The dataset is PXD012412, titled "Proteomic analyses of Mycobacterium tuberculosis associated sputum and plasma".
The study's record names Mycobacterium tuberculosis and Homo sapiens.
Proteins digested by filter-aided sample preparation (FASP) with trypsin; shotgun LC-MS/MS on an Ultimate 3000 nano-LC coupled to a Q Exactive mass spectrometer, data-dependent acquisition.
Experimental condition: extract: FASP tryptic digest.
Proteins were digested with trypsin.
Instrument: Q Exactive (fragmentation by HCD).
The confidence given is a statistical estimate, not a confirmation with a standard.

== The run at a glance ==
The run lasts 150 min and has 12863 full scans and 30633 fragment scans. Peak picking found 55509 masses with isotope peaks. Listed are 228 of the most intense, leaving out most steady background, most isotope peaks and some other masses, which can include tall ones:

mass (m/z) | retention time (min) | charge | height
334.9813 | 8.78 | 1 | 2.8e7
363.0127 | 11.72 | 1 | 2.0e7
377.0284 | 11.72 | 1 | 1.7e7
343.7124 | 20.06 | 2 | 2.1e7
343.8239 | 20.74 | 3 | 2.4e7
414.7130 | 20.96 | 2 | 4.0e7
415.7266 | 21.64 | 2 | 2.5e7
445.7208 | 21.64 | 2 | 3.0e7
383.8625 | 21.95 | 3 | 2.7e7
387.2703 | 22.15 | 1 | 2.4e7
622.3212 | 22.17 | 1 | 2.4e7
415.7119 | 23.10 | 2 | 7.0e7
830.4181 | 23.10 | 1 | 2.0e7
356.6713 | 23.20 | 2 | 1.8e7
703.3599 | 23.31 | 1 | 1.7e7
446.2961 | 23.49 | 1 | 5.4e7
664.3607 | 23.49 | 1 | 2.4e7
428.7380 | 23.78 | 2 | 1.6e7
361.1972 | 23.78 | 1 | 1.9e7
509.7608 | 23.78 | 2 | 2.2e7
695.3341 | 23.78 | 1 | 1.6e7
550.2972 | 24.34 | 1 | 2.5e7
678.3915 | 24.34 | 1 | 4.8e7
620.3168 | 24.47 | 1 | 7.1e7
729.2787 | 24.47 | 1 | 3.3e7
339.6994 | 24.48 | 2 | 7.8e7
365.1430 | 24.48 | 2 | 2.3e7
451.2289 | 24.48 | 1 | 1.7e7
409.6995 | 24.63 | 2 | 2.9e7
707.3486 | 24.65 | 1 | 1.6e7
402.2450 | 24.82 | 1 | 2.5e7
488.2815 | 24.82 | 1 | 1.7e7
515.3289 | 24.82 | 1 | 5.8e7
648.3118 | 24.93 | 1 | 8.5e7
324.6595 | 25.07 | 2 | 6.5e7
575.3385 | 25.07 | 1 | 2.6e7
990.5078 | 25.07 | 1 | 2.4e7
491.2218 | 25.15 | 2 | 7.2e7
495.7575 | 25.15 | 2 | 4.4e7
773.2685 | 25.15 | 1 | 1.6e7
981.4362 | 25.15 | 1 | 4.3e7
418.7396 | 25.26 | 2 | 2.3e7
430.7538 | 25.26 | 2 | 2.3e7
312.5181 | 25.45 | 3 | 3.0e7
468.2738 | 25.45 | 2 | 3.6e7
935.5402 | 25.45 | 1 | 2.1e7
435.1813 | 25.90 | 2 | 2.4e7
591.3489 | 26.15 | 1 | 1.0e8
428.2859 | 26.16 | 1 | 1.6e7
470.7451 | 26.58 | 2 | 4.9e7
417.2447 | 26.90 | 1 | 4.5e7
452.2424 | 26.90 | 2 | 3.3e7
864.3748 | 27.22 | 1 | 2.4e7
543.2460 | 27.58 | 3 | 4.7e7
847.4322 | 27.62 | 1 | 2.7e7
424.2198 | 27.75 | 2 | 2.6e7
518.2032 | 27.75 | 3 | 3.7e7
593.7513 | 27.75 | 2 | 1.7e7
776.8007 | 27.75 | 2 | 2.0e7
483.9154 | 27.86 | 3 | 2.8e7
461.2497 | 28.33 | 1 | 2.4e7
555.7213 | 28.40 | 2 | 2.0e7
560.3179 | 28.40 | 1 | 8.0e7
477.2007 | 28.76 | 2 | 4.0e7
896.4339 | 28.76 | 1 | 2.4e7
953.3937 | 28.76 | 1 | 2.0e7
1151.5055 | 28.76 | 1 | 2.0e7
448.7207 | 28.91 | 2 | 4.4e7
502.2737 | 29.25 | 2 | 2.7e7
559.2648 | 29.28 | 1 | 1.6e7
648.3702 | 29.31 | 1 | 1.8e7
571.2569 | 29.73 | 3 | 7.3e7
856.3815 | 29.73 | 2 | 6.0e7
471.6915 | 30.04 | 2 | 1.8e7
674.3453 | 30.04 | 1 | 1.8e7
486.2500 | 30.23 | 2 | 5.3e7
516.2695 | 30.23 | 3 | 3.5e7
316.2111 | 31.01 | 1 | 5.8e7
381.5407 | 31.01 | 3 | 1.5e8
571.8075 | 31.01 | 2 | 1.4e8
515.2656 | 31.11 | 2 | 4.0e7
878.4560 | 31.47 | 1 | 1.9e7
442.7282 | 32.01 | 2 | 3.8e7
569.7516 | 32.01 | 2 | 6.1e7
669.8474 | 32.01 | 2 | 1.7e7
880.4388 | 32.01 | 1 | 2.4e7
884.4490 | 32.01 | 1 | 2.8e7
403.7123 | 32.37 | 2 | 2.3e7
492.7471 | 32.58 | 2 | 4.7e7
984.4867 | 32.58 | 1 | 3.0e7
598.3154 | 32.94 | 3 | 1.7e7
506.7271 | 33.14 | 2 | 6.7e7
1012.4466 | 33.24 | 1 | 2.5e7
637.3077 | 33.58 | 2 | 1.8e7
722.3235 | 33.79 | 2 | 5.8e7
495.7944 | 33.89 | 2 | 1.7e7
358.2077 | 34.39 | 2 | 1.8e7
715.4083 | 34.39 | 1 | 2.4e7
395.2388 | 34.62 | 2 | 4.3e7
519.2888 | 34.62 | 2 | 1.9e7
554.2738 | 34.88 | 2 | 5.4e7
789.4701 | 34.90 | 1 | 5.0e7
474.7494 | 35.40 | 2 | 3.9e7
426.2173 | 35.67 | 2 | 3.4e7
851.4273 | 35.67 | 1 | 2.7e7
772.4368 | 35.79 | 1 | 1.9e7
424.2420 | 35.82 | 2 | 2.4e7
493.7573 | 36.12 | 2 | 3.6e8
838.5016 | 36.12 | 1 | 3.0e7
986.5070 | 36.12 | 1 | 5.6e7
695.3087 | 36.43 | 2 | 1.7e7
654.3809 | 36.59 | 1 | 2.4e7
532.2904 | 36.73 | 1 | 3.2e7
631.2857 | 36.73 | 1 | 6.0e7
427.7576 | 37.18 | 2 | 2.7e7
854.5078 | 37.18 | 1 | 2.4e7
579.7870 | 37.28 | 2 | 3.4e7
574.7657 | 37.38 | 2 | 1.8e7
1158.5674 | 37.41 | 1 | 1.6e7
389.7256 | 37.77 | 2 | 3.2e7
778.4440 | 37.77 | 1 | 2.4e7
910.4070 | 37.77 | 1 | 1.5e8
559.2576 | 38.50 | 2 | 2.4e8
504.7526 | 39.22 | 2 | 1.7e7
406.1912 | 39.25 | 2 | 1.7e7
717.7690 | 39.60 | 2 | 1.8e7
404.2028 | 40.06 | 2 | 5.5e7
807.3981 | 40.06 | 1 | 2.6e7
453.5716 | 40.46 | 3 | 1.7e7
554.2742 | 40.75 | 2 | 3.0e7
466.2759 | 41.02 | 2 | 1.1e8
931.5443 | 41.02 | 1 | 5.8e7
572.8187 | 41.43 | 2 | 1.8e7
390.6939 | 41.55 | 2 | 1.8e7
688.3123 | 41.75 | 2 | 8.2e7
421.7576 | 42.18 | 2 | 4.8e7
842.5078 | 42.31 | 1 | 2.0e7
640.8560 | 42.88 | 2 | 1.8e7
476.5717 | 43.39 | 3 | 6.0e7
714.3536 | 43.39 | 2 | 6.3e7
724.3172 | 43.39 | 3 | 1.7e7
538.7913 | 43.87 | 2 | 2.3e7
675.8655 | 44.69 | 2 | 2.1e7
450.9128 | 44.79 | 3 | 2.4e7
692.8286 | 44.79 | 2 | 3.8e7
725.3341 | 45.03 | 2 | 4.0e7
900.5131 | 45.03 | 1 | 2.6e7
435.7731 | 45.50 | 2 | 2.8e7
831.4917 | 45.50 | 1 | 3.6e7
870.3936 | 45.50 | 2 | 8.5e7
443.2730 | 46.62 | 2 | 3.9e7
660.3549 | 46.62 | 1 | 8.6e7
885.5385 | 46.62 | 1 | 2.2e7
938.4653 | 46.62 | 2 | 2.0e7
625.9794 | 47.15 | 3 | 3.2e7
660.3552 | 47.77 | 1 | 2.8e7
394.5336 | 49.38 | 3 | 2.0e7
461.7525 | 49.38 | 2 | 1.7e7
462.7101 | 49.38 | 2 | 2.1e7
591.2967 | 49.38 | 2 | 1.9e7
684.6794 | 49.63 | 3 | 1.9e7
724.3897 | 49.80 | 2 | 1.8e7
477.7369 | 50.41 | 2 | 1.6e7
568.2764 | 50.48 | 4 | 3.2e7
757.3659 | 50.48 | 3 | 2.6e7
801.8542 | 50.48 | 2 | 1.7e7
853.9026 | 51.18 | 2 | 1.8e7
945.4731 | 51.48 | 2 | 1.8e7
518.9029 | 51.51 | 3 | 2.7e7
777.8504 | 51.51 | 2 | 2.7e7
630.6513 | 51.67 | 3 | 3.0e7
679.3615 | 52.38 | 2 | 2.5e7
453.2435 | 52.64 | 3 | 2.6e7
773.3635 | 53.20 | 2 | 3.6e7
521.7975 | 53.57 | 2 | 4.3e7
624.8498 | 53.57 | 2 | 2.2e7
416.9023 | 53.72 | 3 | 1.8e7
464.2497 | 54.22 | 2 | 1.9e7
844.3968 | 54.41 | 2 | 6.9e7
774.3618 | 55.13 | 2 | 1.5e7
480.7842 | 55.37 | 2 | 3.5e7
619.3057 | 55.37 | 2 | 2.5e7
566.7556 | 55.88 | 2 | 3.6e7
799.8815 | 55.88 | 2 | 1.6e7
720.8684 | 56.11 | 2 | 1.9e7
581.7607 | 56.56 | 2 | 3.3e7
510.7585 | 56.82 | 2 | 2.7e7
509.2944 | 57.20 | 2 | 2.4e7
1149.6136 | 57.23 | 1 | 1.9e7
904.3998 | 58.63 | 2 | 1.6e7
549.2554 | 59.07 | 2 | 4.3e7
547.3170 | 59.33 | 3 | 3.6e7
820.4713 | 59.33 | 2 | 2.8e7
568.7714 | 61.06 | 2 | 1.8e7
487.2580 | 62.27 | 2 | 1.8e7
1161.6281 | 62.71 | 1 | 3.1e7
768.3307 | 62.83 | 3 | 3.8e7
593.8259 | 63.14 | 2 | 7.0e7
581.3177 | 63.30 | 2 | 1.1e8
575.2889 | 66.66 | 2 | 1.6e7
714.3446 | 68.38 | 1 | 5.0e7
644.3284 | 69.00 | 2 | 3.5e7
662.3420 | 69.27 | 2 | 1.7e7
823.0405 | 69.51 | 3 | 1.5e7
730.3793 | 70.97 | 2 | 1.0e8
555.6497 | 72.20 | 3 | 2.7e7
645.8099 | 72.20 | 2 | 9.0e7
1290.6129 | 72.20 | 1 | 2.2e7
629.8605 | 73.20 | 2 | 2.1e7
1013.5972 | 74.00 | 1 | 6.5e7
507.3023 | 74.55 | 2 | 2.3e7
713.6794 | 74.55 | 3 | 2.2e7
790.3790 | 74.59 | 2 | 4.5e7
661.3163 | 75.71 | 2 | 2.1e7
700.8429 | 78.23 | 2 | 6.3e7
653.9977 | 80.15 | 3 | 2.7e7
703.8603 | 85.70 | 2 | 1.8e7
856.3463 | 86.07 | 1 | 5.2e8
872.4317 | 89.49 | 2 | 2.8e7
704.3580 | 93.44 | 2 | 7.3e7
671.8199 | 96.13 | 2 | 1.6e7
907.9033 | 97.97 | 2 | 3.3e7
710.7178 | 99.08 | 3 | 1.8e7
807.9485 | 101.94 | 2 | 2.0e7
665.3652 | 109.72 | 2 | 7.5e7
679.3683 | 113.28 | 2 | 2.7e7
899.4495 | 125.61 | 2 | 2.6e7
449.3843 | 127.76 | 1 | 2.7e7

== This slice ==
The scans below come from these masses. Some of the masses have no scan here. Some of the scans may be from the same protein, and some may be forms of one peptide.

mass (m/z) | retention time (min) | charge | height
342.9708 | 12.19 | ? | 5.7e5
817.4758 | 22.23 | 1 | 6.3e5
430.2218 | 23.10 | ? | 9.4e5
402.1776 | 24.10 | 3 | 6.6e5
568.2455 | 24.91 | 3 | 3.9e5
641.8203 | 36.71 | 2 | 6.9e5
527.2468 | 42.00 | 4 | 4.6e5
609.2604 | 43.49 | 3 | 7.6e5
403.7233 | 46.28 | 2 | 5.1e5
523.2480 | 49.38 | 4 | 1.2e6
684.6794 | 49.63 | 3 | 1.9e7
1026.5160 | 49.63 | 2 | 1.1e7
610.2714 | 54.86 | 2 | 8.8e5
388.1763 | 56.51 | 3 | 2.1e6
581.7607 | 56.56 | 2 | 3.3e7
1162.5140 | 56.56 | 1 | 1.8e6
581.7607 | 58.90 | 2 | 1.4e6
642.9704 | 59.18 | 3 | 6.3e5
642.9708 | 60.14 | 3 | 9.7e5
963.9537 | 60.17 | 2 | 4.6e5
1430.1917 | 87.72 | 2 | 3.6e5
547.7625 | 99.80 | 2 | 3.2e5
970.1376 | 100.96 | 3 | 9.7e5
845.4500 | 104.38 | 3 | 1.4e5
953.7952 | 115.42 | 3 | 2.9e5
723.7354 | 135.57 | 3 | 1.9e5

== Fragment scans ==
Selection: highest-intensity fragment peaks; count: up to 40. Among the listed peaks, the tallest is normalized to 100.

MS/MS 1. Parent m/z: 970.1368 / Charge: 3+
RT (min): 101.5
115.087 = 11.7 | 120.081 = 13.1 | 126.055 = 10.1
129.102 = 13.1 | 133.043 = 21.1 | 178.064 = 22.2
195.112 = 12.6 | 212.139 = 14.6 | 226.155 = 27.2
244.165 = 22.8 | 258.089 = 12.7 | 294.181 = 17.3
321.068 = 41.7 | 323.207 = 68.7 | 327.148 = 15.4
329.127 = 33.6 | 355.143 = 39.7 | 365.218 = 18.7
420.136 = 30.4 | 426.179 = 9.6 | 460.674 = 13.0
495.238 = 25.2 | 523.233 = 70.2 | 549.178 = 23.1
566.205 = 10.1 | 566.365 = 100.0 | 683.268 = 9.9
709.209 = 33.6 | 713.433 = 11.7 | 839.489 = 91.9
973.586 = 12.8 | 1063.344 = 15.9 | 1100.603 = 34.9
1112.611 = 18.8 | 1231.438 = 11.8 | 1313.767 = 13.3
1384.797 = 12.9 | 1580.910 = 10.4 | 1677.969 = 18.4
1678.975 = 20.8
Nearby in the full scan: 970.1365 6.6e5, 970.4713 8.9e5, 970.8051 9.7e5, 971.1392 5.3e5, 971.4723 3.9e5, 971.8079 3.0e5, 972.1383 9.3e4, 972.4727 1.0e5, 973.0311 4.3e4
Top hit: C[Carbamidomethyl]C[Carbamidomethyl]VEC[Carbamidomethyl]PPC[Carbamidomethyl]PAPPVAGPSVFLFPPKPK (almost certain)
Source protein: Immunoglobulin heavy constant gamma 2 (IGHG2, P01859)
Peak assignments:
m/z 244.165: y2
m/z 566.365: y5
m/z 713.433: y6
m/z 973.586: y8
m/z 1313.767: y12
m/z 1384.797: y13
m/z 1580.910: y15
m/z 1677.969: y16
m/z 839.489: y16++
m/z 1100.603: y21++
m/z 321.068: b2
m/z 420.136: b3
m/z 549.178: b4
m/z 709.209: b5
m/z 1063.344: b8
m/z 1231.438: b10
m/z 129.102: y1-H2O
m/z 226.155: y2-H2O
m/z 133.043: a1
m/z 195.112: int(PP)
m/z 258.089: int(C[Carbamidomethyl]P)
m/z 294.181: int(PPV)
m/z 323.207: int(PPK)
m/z 329.127: int(C[Carbamidomethyl]PA)
m/z 355.143: int(C[Carbamidomethyl]PP)
m/z 365.218: int(APPV)
m/z 426.179: int(PC[Carbamidomethyl]PA)
m/z 523.233: int(PPC[Carbamidomethyl]PA)
m/z 120.081: imm F
m/z 1678.975: y16 isotope

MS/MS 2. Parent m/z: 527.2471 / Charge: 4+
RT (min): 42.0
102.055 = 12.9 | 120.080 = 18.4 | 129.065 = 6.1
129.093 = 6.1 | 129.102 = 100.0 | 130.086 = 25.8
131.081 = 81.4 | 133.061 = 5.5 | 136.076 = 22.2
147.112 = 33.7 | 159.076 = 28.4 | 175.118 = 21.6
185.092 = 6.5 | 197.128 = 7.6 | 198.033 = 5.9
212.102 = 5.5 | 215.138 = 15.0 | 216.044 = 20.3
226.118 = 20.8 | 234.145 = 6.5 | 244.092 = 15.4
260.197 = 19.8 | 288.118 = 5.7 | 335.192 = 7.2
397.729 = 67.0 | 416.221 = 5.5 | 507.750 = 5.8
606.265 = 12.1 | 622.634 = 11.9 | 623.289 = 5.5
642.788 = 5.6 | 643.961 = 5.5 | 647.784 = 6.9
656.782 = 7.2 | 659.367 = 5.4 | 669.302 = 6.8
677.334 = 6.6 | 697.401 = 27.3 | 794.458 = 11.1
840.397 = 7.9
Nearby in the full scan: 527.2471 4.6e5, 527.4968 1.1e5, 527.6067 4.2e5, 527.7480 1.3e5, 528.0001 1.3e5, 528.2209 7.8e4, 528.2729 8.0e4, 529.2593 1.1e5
Top hit: SAELNKEVSTNTAM[Oxidation]IQTSK + a calcium ion in place of two protons (+37.947 Da) (site open) (about even)
Source protein: Keratin, type I cytoskeletal 13 (KRT13, P13646) (or a close relative), a common contaminant, if the peptide is right
Peak assignments:
m/z 147.112: y1
m/z 234.145: y2
m/z 335.192: y3
m/z 159.076: b2
m/z 288.118: b3
m/z 606.265: b11++
m/z 656.782: b12++
m/z 129.102: y1-H2O
m/z 130.086: y1-NH3
m/z 659.367: y6-CH4SO
m/z 647.784: b12-H2O++
m/z 131.081: a2
m/z 102.055: imm E

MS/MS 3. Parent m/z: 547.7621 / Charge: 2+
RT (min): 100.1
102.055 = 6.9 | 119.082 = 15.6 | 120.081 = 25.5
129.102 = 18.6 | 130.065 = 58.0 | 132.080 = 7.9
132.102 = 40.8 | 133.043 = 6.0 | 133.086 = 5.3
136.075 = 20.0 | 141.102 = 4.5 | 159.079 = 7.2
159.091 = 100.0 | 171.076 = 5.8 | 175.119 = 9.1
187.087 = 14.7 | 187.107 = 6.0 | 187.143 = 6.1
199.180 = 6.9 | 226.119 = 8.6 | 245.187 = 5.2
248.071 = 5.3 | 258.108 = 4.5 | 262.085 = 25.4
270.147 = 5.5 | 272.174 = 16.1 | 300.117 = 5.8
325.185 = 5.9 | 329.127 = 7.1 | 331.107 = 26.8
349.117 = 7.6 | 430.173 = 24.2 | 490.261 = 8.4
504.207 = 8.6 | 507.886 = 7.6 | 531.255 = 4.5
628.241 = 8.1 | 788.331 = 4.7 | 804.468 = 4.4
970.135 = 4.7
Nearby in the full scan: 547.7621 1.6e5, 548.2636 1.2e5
Top hit: TC[Carbamidomethyl]SVSEWII (almost certain)
Source protein: Beta-microseminoprotein (MSMB, P08118)
Peak assignments:
m/z 132.102: y1
m/z 245.187: y2
m/z 262.085: b2
m/z 349.117: b3
m/z 331.107: b3-H2O
m/z 430.173: b4-H2O
m/z 187.107: int(SV)
m/z 248.071: int(C[Carbamidomethyl]S)
m/z 102.055: imm E
m/z 133.043: imm C(cam)
m/z 159.091: imm W

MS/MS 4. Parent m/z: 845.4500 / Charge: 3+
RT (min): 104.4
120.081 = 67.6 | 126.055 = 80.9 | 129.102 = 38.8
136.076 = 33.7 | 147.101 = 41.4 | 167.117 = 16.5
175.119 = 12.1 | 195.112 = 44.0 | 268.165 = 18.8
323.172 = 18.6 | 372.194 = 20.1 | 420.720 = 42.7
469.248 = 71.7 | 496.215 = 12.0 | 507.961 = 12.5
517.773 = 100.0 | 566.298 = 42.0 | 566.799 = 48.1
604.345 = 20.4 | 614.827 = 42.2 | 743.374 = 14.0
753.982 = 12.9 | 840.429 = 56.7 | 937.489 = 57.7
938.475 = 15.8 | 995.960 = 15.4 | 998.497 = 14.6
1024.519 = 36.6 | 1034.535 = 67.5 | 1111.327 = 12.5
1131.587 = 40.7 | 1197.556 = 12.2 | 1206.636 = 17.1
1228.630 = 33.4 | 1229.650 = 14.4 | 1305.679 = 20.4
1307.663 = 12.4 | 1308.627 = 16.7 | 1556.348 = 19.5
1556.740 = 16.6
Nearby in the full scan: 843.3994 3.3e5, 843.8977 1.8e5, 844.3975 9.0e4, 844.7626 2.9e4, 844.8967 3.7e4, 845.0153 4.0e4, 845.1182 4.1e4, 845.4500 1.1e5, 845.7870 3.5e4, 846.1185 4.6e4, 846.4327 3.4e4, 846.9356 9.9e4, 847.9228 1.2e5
Top hit: not identified

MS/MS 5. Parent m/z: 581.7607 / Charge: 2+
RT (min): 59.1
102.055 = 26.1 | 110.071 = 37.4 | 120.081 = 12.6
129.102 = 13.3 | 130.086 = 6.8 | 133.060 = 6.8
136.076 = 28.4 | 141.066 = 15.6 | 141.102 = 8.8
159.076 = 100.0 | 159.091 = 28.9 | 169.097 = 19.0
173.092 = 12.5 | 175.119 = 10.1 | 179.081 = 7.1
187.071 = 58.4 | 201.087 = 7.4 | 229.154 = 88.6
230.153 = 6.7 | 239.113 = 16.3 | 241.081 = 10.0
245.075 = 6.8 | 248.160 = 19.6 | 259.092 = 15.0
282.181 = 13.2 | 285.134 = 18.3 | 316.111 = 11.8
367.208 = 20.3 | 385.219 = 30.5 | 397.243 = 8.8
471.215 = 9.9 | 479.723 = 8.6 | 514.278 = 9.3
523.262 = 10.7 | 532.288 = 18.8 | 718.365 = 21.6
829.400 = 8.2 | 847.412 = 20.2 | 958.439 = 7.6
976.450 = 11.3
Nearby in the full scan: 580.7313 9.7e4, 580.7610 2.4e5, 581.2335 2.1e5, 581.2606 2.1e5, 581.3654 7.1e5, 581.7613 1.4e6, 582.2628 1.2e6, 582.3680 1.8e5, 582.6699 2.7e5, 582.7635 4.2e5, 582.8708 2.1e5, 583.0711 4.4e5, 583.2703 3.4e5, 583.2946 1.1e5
Top hit: DAEEWFHTK (almost certain)
Source protein: Keratin, type I cytoskeletal 13 (KRT13, P13646) (or a close relative), a common contaminant
Peak assignments:
m/z 248.160: y2
m/z 385.219: y3
m/z 532.288: y4
m/z 718.365: y5
m/z 847.412: y6
m/z 976.450: y7
m/z 187.071: b2
m/z 316.111: b3
m/z 129.102: y1-H2O
m/z 130.086: y1-NH3
m/z 367.208: y3-H2O
m/z 514.278: y4-H2O
m/z 829.400: y6-H2O
m/z 958.439: y7-H2O
m/z 479.723: y7-H2O++
m/z 159.076: a2
m/z 173.092: int(AE-CO)
m/z 201.087: int(AE)
m/z 239.113: int(HT)
m/z 241.081: int(EE-H2O)
m/z 259.092: int(EE)
m/z 285.134: int(FH)
m/z 471.215: int(WFH)
m/z 102.055: imm E
m/z 110.071: imm H
m/z 120.081: imm F
m/z 159.091: imm W

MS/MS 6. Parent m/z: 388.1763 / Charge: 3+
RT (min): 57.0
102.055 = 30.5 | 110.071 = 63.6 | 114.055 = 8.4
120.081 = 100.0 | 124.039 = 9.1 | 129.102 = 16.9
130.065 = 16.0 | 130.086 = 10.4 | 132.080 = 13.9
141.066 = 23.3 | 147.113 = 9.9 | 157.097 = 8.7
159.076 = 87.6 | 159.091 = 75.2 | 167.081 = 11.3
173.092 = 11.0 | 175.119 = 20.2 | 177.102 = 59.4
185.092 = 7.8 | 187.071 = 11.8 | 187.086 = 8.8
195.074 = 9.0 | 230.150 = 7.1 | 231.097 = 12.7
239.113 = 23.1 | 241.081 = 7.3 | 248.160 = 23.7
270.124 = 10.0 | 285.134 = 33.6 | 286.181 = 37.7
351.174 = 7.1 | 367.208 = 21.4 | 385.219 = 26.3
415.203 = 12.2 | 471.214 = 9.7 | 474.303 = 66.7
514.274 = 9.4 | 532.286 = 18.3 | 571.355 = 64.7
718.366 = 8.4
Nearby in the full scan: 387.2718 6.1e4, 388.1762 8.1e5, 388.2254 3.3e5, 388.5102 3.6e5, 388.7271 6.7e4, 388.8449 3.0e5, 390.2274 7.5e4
The same neutral mass as scan 5, in a different charge state, but 2 min earlier. Recurring here: scan 5's b2, y2, y3, y4 and y5.
Top hit: DAEEWFHTK (almost certain)
Source protein: Keratin, type I cytoskeletal 13 (KRT13, P13646) (or a close relative), a common contaminant
Peak assignments:
m/z 147.113: y1
m/z 248.160: y2
m/z 385.219: y3
m/z 532.286: y4
m/z 718.366: y5
m/z 187.071: b2
m/z 129.102: y1-H2O
m/z 130.086: y1-NH3
m/z 230.150: y2-H2O
m/z 367.208: y3-H2O
m/z 514.274: y4-H2O
m/z 351.174: y5-NH3++
m/z 415.203: y6-H2O++
m/z 159.076: a2
m/z 239.113: int(HT)
m/z 285.134: int(FH)
m/z 471.214: int(WFH)
m/z 102.055: imm E
m/z 110.071: imm H
m/z 120.081: imm F
m/z 159.091: imm W

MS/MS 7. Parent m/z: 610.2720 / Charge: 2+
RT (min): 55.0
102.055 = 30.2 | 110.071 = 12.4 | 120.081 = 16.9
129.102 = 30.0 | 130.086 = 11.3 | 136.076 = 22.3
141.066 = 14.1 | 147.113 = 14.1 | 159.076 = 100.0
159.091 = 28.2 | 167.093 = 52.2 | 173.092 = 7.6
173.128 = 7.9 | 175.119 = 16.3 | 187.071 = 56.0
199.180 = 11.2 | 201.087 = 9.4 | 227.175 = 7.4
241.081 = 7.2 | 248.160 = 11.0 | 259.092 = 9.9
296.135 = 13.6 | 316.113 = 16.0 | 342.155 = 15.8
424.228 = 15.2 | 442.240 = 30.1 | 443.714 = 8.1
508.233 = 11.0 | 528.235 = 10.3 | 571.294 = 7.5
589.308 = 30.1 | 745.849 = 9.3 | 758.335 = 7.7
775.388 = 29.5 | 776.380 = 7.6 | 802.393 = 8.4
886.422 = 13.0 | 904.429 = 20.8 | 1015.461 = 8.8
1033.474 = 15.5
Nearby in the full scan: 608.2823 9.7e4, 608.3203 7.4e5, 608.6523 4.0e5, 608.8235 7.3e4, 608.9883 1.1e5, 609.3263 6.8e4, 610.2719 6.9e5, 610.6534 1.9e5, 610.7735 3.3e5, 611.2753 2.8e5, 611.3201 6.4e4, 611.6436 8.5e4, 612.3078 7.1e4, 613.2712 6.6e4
Against scan 6, the neutral mass is about 57.02 Da heavier. The peaks in common include scan 6's b2, y1 and y2. Shifted by that mass: that scan's y3 to 442.240, y4 to 589.308, y5 to 775.388.
Top hit: DAEEWFH[Carbamidomethyl]TK (highly likely)
Source protein: Keratin, type I cytoskeletal 13 (KRT13, P13646) (or a close relative), a common contaminant
Peak assignments:
m/z 147.113: y1
m/z 248.160: y2
m/z 442.240: y3
m/z 589.308: y4
m/z 775.388: y5
m/z 904.429: y6
m/z 1033.474: y7
m/z 187.071: b2
m/z 316.113: b3
m/z 129.102: y1-H2O
m/z 130.086: y1-NH3
m/z 424.228: y3-H2O
m/z 571.294: y4-H2O
m/z 886.422: y6-H2O
m/z 443.714: y6-H2O++
m/z 1015.461: y7-H2O
m/z 508.233: y7-H2O++
m/z 159.076: a2
m/z 173.092: int(AE-CO)
m/z 201.087: int(AE)
m/z 241.081: int(EE-H2O)
m/z 259.092: int(EE)
m/z 296.135: int(H[Carbamidomethyl]T)
m/z 342.155: int(FH[Carbamidomethyl])
m/z 528.235: int(WFH[Carbamidomethyl])
m/z 102.055: imm E
m/z 110.071: imm H
m/z 120.081: imm F
m/z 159.091: imm W

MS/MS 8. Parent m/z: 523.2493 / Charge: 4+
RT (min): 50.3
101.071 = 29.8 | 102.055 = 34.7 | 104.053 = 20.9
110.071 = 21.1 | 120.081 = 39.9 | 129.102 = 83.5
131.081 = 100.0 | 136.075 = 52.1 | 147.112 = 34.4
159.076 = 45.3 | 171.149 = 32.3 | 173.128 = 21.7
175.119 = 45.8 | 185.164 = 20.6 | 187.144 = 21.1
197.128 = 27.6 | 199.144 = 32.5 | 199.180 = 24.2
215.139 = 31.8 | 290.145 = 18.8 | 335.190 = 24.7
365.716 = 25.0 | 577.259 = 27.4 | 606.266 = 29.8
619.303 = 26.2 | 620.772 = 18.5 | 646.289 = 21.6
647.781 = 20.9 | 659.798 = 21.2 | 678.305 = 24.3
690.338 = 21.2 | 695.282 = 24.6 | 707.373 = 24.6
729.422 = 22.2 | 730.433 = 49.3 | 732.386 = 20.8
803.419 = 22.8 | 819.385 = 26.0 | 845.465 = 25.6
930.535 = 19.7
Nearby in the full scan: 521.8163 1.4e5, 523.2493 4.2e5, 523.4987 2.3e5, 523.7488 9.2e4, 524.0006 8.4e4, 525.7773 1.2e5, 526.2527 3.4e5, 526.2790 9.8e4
Top hit: SAELNKEVSTNTAMIQTSK plus a calcium ion in place of two protons (+37.947 Da), site not determined (about even)
Source protein: Keratin, type I cytoskeletal 13 (KRT13, P13646) (or a close relative), a common contaminant, if the peptide is right
Peak assignments:
m/z 147.112: y1
m/z 335.190: y3
m/z 707.373: y6
m/z 159.076: b2
m/z 606.266: b11++
m/z 129.102: y1-H2O
m/z 690.338: y6-NH3
m/z 647.781: b12-H2O++
m/z 131.081: a2
m/z 101.071: imm Q
m/z 102.055: imm E
m/z 104.053: imm M

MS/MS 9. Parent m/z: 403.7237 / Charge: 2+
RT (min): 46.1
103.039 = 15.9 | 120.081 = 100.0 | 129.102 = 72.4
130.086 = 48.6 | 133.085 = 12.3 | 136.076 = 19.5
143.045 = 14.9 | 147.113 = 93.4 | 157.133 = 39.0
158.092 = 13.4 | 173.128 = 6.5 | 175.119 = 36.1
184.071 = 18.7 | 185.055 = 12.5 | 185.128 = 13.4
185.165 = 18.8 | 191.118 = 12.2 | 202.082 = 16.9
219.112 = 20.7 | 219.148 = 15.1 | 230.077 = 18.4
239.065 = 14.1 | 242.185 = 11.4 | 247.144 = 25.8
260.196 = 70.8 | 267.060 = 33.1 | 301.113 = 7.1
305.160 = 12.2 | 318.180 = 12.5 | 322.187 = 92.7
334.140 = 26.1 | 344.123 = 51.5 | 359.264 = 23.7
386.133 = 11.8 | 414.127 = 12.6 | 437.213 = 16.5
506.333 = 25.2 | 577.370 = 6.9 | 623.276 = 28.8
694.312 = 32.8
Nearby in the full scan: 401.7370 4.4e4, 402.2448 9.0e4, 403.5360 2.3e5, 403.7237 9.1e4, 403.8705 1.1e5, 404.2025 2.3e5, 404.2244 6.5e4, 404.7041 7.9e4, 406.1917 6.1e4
Top hit: NDAFVLK (almost certain)
Source protein: Gelsolin (GSN, P06396)
Peak assignments:
m/z 147.113: y1
m/z 260.196: y2
m/z 359.264: y3
m/z 506.333: y4
m/z 577.370: y5
m/z 230.077: b2
m/z 301.113: b3
m/z 129.102: y1-H2O
m/z 130.086: y1-NH3
m/z 242.185: y2-H2O
m/z 202.082: a2
m/z 318.180: int(AFV)
m/z 334.140: int(DAF)
m/z 120.081: imm F

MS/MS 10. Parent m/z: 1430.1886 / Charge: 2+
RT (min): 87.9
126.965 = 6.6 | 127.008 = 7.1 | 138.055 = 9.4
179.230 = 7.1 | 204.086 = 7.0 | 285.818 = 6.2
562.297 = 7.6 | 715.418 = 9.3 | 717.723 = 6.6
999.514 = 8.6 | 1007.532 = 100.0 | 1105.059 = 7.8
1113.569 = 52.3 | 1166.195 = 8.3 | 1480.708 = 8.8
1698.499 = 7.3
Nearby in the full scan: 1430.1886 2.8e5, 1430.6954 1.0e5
Top hit: REIENMILNDPDFQHEDLNFLTR (about even)
Source protein: Peroxisomal acyl-coenzyme A oxidase 1 (ACOX1, Q15067), if the peptide is right
Peak assignments:
m/z 1007.532: y8
m/z 999.514: b8
m/z 1113.569: b9

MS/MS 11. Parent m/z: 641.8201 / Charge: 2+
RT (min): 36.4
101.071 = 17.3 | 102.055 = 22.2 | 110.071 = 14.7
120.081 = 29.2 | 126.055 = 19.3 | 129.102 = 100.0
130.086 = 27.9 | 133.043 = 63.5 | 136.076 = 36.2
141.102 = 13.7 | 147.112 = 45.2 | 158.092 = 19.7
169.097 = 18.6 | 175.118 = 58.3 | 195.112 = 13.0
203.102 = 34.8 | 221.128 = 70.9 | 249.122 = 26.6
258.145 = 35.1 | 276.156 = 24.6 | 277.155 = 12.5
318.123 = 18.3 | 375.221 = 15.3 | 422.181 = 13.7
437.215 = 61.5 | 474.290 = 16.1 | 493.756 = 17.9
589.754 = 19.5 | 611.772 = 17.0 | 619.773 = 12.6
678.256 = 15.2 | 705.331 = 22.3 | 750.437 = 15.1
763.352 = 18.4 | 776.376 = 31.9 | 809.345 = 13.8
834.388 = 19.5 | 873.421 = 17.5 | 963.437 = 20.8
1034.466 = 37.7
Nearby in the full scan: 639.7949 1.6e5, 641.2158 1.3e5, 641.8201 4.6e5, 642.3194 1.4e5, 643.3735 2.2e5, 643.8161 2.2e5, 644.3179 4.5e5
Top hit: EDC[Carbamidomethyl]KYIVVEK (almost certain)
Source protein: Beta-microseminoprotein (MSMB, P08118)
Peak assignments:
m/z 147.112: y1
m/z 276.156: y2
m/z 375.221: y3
m/z 474.290: y4
m/z 750.437: y6
m/z 809.345: b6
m/z 129.102: y1-H2O
m/z 130.086: y1-NH3
m/z 258.145: y2-H2O
m/z 678.256: b5-H2O
m/z 102.055: a1
m/z 133.043: imm C(cam)
m/z 136.076: imm Y

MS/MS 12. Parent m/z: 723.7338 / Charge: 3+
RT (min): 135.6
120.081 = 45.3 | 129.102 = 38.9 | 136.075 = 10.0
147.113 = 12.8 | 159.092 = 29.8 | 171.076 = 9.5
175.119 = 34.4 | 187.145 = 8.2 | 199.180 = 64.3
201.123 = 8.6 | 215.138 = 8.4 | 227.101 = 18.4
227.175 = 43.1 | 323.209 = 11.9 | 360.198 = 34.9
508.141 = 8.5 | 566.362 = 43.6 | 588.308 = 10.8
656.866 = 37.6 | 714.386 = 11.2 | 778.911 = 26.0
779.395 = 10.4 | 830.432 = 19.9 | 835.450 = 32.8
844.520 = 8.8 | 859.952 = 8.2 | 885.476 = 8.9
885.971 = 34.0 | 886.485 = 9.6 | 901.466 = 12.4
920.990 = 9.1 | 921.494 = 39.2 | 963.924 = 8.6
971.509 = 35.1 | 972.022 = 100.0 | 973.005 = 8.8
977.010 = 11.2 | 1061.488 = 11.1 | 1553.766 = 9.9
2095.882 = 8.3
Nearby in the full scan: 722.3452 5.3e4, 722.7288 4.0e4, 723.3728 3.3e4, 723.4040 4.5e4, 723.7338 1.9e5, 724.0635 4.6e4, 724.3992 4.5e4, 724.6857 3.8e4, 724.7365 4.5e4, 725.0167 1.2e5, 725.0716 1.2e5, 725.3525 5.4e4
Top hit: ILTATIEN[Deamidated]NRVILEIDNAR (highly likely)
Source protein: Keratin, type I cytoskeletal 13 (KRT13, P13646) (or a close relative), a common contaminant
Peak assignments:
m/z 175.119: y1
m/z 360.198: y3
m/z 588.308: y5
m/z 830.432: y7
m/z 656.866: y11++
m/z 714.386: y12++
m/z 778.911: y13++
m/z 835.450: y14++
m/z 885.971: y15++
m/z 921.494: y16++
m/z 972.022: y17++
m/z 227.175: b2
m/z 971.509: b9
m/z 199.180: a2
m/z 187.145: int(LT-CO)
m/z 215.138: int(LT)

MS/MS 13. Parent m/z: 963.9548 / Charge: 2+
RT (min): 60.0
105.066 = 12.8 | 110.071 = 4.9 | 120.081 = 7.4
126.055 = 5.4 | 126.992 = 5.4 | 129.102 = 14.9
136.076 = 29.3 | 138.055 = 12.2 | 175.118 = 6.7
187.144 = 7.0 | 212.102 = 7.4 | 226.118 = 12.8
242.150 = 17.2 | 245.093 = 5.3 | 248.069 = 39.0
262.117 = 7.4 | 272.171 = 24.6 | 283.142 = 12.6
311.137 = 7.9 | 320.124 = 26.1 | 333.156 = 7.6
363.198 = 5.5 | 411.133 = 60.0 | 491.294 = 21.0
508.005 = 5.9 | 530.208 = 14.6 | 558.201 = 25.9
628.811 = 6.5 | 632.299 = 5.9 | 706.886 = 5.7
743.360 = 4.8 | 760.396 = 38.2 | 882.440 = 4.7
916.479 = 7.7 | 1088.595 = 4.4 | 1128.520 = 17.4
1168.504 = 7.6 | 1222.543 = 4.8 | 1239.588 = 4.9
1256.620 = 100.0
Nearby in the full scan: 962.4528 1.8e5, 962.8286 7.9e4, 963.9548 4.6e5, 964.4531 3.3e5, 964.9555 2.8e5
Top hit: SC[Carbamidomethyl]YFIPNEGVPGDSTRK (highly likely)
Source protein: Beta-microseminoprotein (MSMB, P08118)
Peak assignments:
m/z 491.294: y4
m/z 760.396: y7
m/z 916.479: y9
m/z 1256.620: y12
m/z 628.811: y12++
m/z 248.069: b2
m/z 411.133: b3
m/z 558.201: b4
m/z 129.102: y1-H2O
m/z 743.360: y7-NH3
m/z 1239.588: y12-NH3
m/z 530.208: a4
m/z 212.102: int(PN)
m/z 283.142: int(YF-CO)
m/z 311.137: int(YF)
m/z 120.081: imm F
m/z 136.076: imm Y

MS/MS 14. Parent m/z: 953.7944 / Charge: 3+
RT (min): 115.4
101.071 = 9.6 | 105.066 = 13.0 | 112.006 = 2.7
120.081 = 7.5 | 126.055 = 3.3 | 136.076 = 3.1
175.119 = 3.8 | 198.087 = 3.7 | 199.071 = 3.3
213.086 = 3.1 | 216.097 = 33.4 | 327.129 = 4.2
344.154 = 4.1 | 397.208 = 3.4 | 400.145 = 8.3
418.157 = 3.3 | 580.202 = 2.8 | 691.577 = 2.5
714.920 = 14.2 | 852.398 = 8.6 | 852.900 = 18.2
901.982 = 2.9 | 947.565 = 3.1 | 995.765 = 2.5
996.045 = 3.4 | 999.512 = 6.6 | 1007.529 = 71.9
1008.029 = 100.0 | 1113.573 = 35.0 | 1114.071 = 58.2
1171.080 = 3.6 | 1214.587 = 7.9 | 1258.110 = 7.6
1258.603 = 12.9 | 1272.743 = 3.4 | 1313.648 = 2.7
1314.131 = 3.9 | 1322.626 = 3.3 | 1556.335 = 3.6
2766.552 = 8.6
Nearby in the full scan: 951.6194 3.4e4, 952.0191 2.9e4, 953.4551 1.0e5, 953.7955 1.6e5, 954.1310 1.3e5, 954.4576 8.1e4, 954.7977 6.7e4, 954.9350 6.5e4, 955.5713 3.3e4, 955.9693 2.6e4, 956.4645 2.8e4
Top hit: SQQSSDPDPNC[Carbamidomethyl]VDRPVEGYLAVAVVR at M+1 (highly likely)
Source protein: Lactotransferrin (LTF, P02788)
Peak assignments:
m/z 175.119: y1
m/z 947.565: y9
m/z 1272.743: y12
m/z 714.920: y13++
m/z 901.982: y16++
m/z 1007.529: y18++
m/z 1113.573: y20++
m/z 1171.080: y21++
m/z 1214.587: y22++
m/z 1258.110: y23++
m/z 216.097: b2
m/z 344.154: b3
m/z 198.087: b2-H2O
m/z 199.071: b2-NH3
m/z 327.129: b3-NH3
m/z 213.086: int(DP)
m/z 418.157: int(QSSD)
m/z 101.071: imm Q
m/z 136.076: imm Y
m/z 1008.029: y18++ isotope
m/z 1114.071: y20++ isotope
m/z 1258.603: y23++ isotope

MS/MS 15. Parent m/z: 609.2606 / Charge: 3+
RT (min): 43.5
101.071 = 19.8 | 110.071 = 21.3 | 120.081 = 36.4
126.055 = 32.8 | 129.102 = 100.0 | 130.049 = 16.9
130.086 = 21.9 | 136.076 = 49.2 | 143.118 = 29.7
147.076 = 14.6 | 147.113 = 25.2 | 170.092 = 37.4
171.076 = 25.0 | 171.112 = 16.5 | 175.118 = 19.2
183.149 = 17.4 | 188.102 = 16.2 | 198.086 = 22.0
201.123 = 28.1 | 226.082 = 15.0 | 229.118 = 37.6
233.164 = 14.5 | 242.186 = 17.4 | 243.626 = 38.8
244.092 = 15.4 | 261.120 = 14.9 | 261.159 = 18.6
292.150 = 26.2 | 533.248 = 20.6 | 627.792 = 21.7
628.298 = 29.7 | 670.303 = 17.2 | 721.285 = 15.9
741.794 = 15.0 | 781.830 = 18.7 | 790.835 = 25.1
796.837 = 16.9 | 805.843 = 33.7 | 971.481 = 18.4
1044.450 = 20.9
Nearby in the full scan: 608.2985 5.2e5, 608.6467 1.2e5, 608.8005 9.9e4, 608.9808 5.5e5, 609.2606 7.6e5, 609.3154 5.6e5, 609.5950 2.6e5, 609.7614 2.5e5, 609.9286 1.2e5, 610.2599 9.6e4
Top hit: QSPASPERDYSPYYK and a calcium ion in place of two protons (+37.947 Da), position not fixed by the fragments (about even)
Source protein: Keratin, type I cytoskeletal 13 (KRT13, P13646) (or a close relative), a common contaminant, if the peptide is right
Peak assignments:
m/z 147.113: y1
m/z 805.843: y13++
m/z 129.102: y1-H2O
m/z 130.086: y1-NH3
m/z 147.076: y2-NH3++
m/z 796.837: y13-H2O++
m/z 198.086: b2-H2O
m/z 101.071: a1
m/z 188.102: a2
m/z 136.076: imm Y

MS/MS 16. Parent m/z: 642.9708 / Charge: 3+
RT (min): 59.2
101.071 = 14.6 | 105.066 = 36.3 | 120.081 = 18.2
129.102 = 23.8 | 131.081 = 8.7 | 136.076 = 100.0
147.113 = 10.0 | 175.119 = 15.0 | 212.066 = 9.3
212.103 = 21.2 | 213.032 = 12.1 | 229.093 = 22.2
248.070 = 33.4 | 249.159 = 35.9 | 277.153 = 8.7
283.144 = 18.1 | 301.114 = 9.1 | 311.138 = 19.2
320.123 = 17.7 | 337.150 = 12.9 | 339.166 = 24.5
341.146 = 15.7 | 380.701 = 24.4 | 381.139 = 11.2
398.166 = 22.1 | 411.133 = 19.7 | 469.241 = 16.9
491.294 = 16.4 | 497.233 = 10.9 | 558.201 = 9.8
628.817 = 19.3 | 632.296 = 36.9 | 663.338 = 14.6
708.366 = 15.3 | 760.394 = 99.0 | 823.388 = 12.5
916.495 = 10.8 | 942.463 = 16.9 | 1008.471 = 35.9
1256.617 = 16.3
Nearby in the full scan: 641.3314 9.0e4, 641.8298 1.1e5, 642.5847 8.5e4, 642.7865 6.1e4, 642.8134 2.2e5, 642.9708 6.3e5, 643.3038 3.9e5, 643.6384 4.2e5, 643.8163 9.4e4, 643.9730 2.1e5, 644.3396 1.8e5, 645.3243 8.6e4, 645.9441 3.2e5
The same neutral mass as scan 13, at another charge. Recurring here: scan 13's b2, b3, b4, y4, y7, y12 and y12++.
Top hit: SC[Carbamidomethyl]YFIPNEGVPGDSTRK (almost certain)
Source protein: Beta-microseminoprotein (MSMB, P08118)
Peak assignments:
m/z 147.113: y1
m/z 491.294: y4
m/z 663.338: y6
m/z 760.394: y7
m/z 380.701: y7++
m/z 1256.617: y12
m/z 628.817: y12++
m/z 248.070: b2
m/z 411.133: b3
m/z 558.201: b4
m/z 129.102: y1-H2O
m/z 212.103: int(PN)
m/z 283.144: int(YF-CO)
m/z 301.114: int(NEG)
m/z 311.138: int(YF)
m/z 341.146: int(PNE)
m/z 398.166: int(PNEG)
m/z 497.233: int(PNEGV)
m/z 120.081: imm F
m/z 136.076: imm Y

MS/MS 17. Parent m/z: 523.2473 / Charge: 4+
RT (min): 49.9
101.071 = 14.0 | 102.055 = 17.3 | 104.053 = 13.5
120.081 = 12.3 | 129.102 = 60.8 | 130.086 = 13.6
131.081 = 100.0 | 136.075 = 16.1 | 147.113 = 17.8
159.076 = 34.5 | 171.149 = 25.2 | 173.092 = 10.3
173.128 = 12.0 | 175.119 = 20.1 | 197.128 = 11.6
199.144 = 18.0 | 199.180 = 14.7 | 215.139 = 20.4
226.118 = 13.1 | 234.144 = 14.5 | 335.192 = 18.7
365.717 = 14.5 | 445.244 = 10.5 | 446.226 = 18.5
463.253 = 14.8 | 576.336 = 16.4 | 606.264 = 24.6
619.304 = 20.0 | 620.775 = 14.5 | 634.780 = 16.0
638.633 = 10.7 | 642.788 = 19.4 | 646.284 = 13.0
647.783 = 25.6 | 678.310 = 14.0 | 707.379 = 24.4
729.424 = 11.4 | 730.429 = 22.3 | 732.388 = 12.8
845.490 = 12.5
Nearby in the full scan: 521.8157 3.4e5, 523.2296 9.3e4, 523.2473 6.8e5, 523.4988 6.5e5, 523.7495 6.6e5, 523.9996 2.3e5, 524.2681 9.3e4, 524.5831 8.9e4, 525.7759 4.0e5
Top hit: SAELNKEVSTNTAMIQTSK and a calcium ion in place of two protons (+37.947 Da), position not fixed by the fragments (about even)
Source protein: Keratin, type I cytoskeletal 13 (KRT13, P13646) (or a close relative), a common contaminant, if the peptide is right
Peak assignments:
m/z 147.113: y1
m/z 234.144: y2
m/z 335.192: y3
m/z 463.253: y4
m/z 576.336: y5
m/z 707.379: y6
m/z 159.076: b2
m/z 606.264: b11++
m/z 129.102: y1-H2O
m/z 130.086: y1-NH3
m/z 445.244: y4-H2O
m/z 446.226: y4-NH3
m/z 647.783: b12-H2O++
m/z 131.081: a2
m/z 173.092: int(TA)
m/z 101.071: imm Q
m/z 102.055: imm E
m/z 104.053: imm M

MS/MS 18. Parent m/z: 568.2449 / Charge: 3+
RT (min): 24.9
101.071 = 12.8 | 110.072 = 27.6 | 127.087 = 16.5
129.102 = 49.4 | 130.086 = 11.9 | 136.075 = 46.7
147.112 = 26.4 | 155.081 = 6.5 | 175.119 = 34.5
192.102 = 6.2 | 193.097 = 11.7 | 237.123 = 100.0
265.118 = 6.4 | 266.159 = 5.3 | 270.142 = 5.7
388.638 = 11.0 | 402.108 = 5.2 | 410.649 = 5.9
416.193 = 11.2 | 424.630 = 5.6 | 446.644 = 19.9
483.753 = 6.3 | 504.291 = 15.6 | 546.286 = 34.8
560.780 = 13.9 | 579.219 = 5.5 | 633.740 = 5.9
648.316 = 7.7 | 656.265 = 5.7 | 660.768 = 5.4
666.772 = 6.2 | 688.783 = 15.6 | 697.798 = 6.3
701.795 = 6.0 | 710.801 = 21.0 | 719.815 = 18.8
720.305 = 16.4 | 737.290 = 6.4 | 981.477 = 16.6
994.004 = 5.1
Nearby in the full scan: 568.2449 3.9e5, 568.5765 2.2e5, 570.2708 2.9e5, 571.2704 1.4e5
Top hit: TYTC[Carbamidomethyl]NVDHKPSNTK and a potassium ion in place of a proton (+37.956 Da), position not fixed by the fragments (about even)
Source protein: Immunoglobulin heavy constant gamma 2 (IGHG2, P01859) (or a close relative), if the peptide is right
Peak assignments:
m/z 147.112: y1
m/z 546.286: y5
m/z 719.815: y12++
m/z 265.118: b2
m/z 579.219: b9++
m/z 129.102: y1-H2O
m/z 130.086: y1-NH3
m/z 660.768: y11-NH3++
m/z 710.801: y12-H2O++
m/z 237.123: a2
m/z 266.159: int(HK)
m/z 110.072: imm H
m/z 136.075: imm Y

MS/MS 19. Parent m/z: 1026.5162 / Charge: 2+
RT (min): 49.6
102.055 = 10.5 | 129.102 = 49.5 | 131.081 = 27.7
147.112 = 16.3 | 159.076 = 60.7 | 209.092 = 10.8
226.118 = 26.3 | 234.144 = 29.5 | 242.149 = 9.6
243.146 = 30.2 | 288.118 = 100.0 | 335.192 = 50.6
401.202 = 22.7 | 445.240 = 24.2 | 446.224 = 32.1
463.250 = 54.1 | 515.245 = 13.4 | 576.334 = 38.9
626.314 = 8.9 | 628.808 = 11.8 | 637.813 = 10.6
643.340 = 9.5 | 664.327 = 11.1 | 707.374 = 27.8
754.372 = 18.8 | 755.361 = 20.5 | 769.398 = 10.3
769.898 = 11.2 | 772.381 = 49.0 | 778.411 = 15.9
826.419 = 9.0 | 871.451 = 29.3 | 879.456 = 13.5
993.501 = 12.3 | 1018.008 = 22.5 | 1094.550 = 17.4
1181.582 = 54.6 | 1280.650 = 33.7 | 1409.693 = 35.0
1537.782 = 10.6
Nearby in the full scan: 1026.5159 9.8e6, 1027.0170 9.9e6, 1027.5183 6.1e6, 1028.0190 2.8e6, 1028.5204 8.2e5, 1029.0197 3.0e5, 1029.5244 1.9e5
Top hit: SAELNKEVSTNTAMIQTSK (almost certain)
Source protein: Keratin, type I cytoskeletal 13 (KRT13, P13646) (or a close relative), a common contaminant
Peak assignments:
m/z 147.112: y1
m/z 234.144: y2
m/z 335.192: y3
m/z 463.250: y4
m/z 576.334: y5
m/z 707.374: y6
m/z 778.411: y7
m/z 879.456: y8
m/z 993.501: y9
m/z 1094.550: y10
m/z 1181.582: y11
m/z 1280.650: y12
m/z 1409.693: y13
m/z 1537.782: y14
m/z 769.398: y14++
m/z 826.419: y15++
m/z 159.076: b2
m/z 288.118: b3
m/z 401.202: b4
m/z 515.245: b5
m/z 643.340: b6
m/z 772.381: b7
m/z 871.451: b8
m/z 637.813: b12++
m/z 129.102: y1-H2O
m/z 445.240: y4-H2O
m/z 446.224: y4-NH3
m/z 626.314: b6-NH3
m/z 754.372: b7-H2O
m/z 755.361: b7-NH3
m/z 628.808: b12-H2O++
m/z 664.327: b13-H2O++
m/z 131.081: a2
m/z 1018.008: parent-NH3++
m/z 242.149: int(IQ)
m/z 243.146: int(NK)
m/z 102.055: imm E
m/z 769.898: y14++ isotope

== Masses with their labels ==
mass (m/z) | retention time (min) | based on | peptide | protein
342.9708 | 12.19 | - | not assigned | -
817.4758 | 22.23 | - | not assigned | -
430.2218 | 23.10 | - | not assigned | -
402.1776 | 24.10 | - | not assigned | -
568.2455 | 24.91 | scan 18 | TYTC[Carbamidomethyl]NVDHKPSNTK and a potassium ion in place of a proton (+37.956 Da), position not fixed by the fragments (only a guess) | IGHG2 (or a close relative), if the peptide is right
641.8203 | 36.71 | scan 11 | EDC[Carbamidomethyl]KYIVVEK | MSMB
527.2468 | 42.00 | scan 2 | SAELNKEVSTNTAM[Oxidation]IQTSK and a calcium ion in place of two protons (+37.947 Da), position not fixed by the fragments (only a guess) | KRT13 (or a close relative), a contaminant, if the peptide is right
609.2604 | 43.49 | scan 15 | QSPASPERDYSPYYK + a calcium ion in place of two protons (+37.947 Da) (site open) (only a guess) | KRT13 (or a close relative), a contaminant, if the peptide is right
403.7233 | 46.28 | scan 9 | NDAFVLK | GSN
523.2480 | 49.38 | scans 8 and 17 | SAELNKEVSTNTAMIQTSK + a calcium ion in place of two protons (+37.947 Da) (site open) (only a guess) | KRT13 (or a close relative), a contaminant, if the peptide is right
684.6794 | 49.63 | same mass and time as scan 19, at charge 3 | SAELNKEVSTNTAMIQTSK | KRT13 (or a close relative), a contaminant
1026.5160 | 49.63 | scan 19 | SAELNKEVSTNTAMIQTSK | KRT13 (or a close relative), a contaminant
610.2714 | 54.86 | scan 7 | DAEEWFH[Carbamidomethyl]TK | KRT13 (or a close relative), a contaminant
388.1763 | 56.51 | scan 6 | DAEEWFHTK | KRT13 (or a close relative), a contaminant
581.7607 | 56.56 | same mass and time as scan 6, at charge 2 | DAEEWFHTK | KRT13 (or a close relative), a contaminant
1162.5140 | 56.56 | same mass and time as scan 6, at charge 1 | DAEEWFHTK | KRT13 (or a close relative), a contaminant
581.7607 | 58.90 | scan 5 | DAEEWFHTK | KRT13 (or a close relative), a contaminant
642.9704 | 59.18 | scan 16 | SC[Carbamidomethyl]YFIPNEGVPGDSTRK | MSMB
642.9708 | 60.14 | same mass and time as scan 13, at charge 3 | SC[Carbamidomethyl]YFIPNEGVPGDSTRK | MSMB
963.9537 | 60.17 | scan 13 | SC[Carbamidomethyl]YFIPNEGVPGDSTRK | MSMB
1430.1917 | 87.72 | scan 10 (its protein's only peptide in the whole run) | REIENMILNDPDFQHEDLNFLTR (uncertain) | ACOX1, if the peptide is right (rests on one peptide)
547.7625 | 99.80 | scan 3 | TC[Carbamidomethyl]SVSEWII | MSMB
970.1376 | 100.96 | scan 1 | C[Carbamidomethyl]C[Carbamidomethyl]VEC[Carbamidomethyl]PPC[Carbamidomethyl]PAPPVAGPSVFLFPPKPK | IGHG2
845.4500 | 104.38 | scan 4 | not assigned | -
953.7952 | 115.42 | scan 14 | SQQSSDPDPNC[Carbamidomethyl]VDRPVEGYLAVAVVR at M+1 | LTF
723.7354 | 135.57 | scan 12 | ILTATIEN[Deamidated]NRVILEIDNAR | KRT13 (or a close relative), a contaminant

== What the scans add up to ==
- Scans 3, 11, 13 and 16: 3 peptides of Beta-microseminoprotein (MSMB, P08118). These scans cover residues 21-37, 91-100 and 106-114 of its 114 residues.
- Scans 5, 6, 7, 12 and 19: 3 peptides of Keratin, type I cytoskeletal 13 (KRT13, P13646), a common contaminant. These scans cover residues 166-184 and 291-318 of its 458 residues. Scans 2, 8, 15 and 17 may belong here too.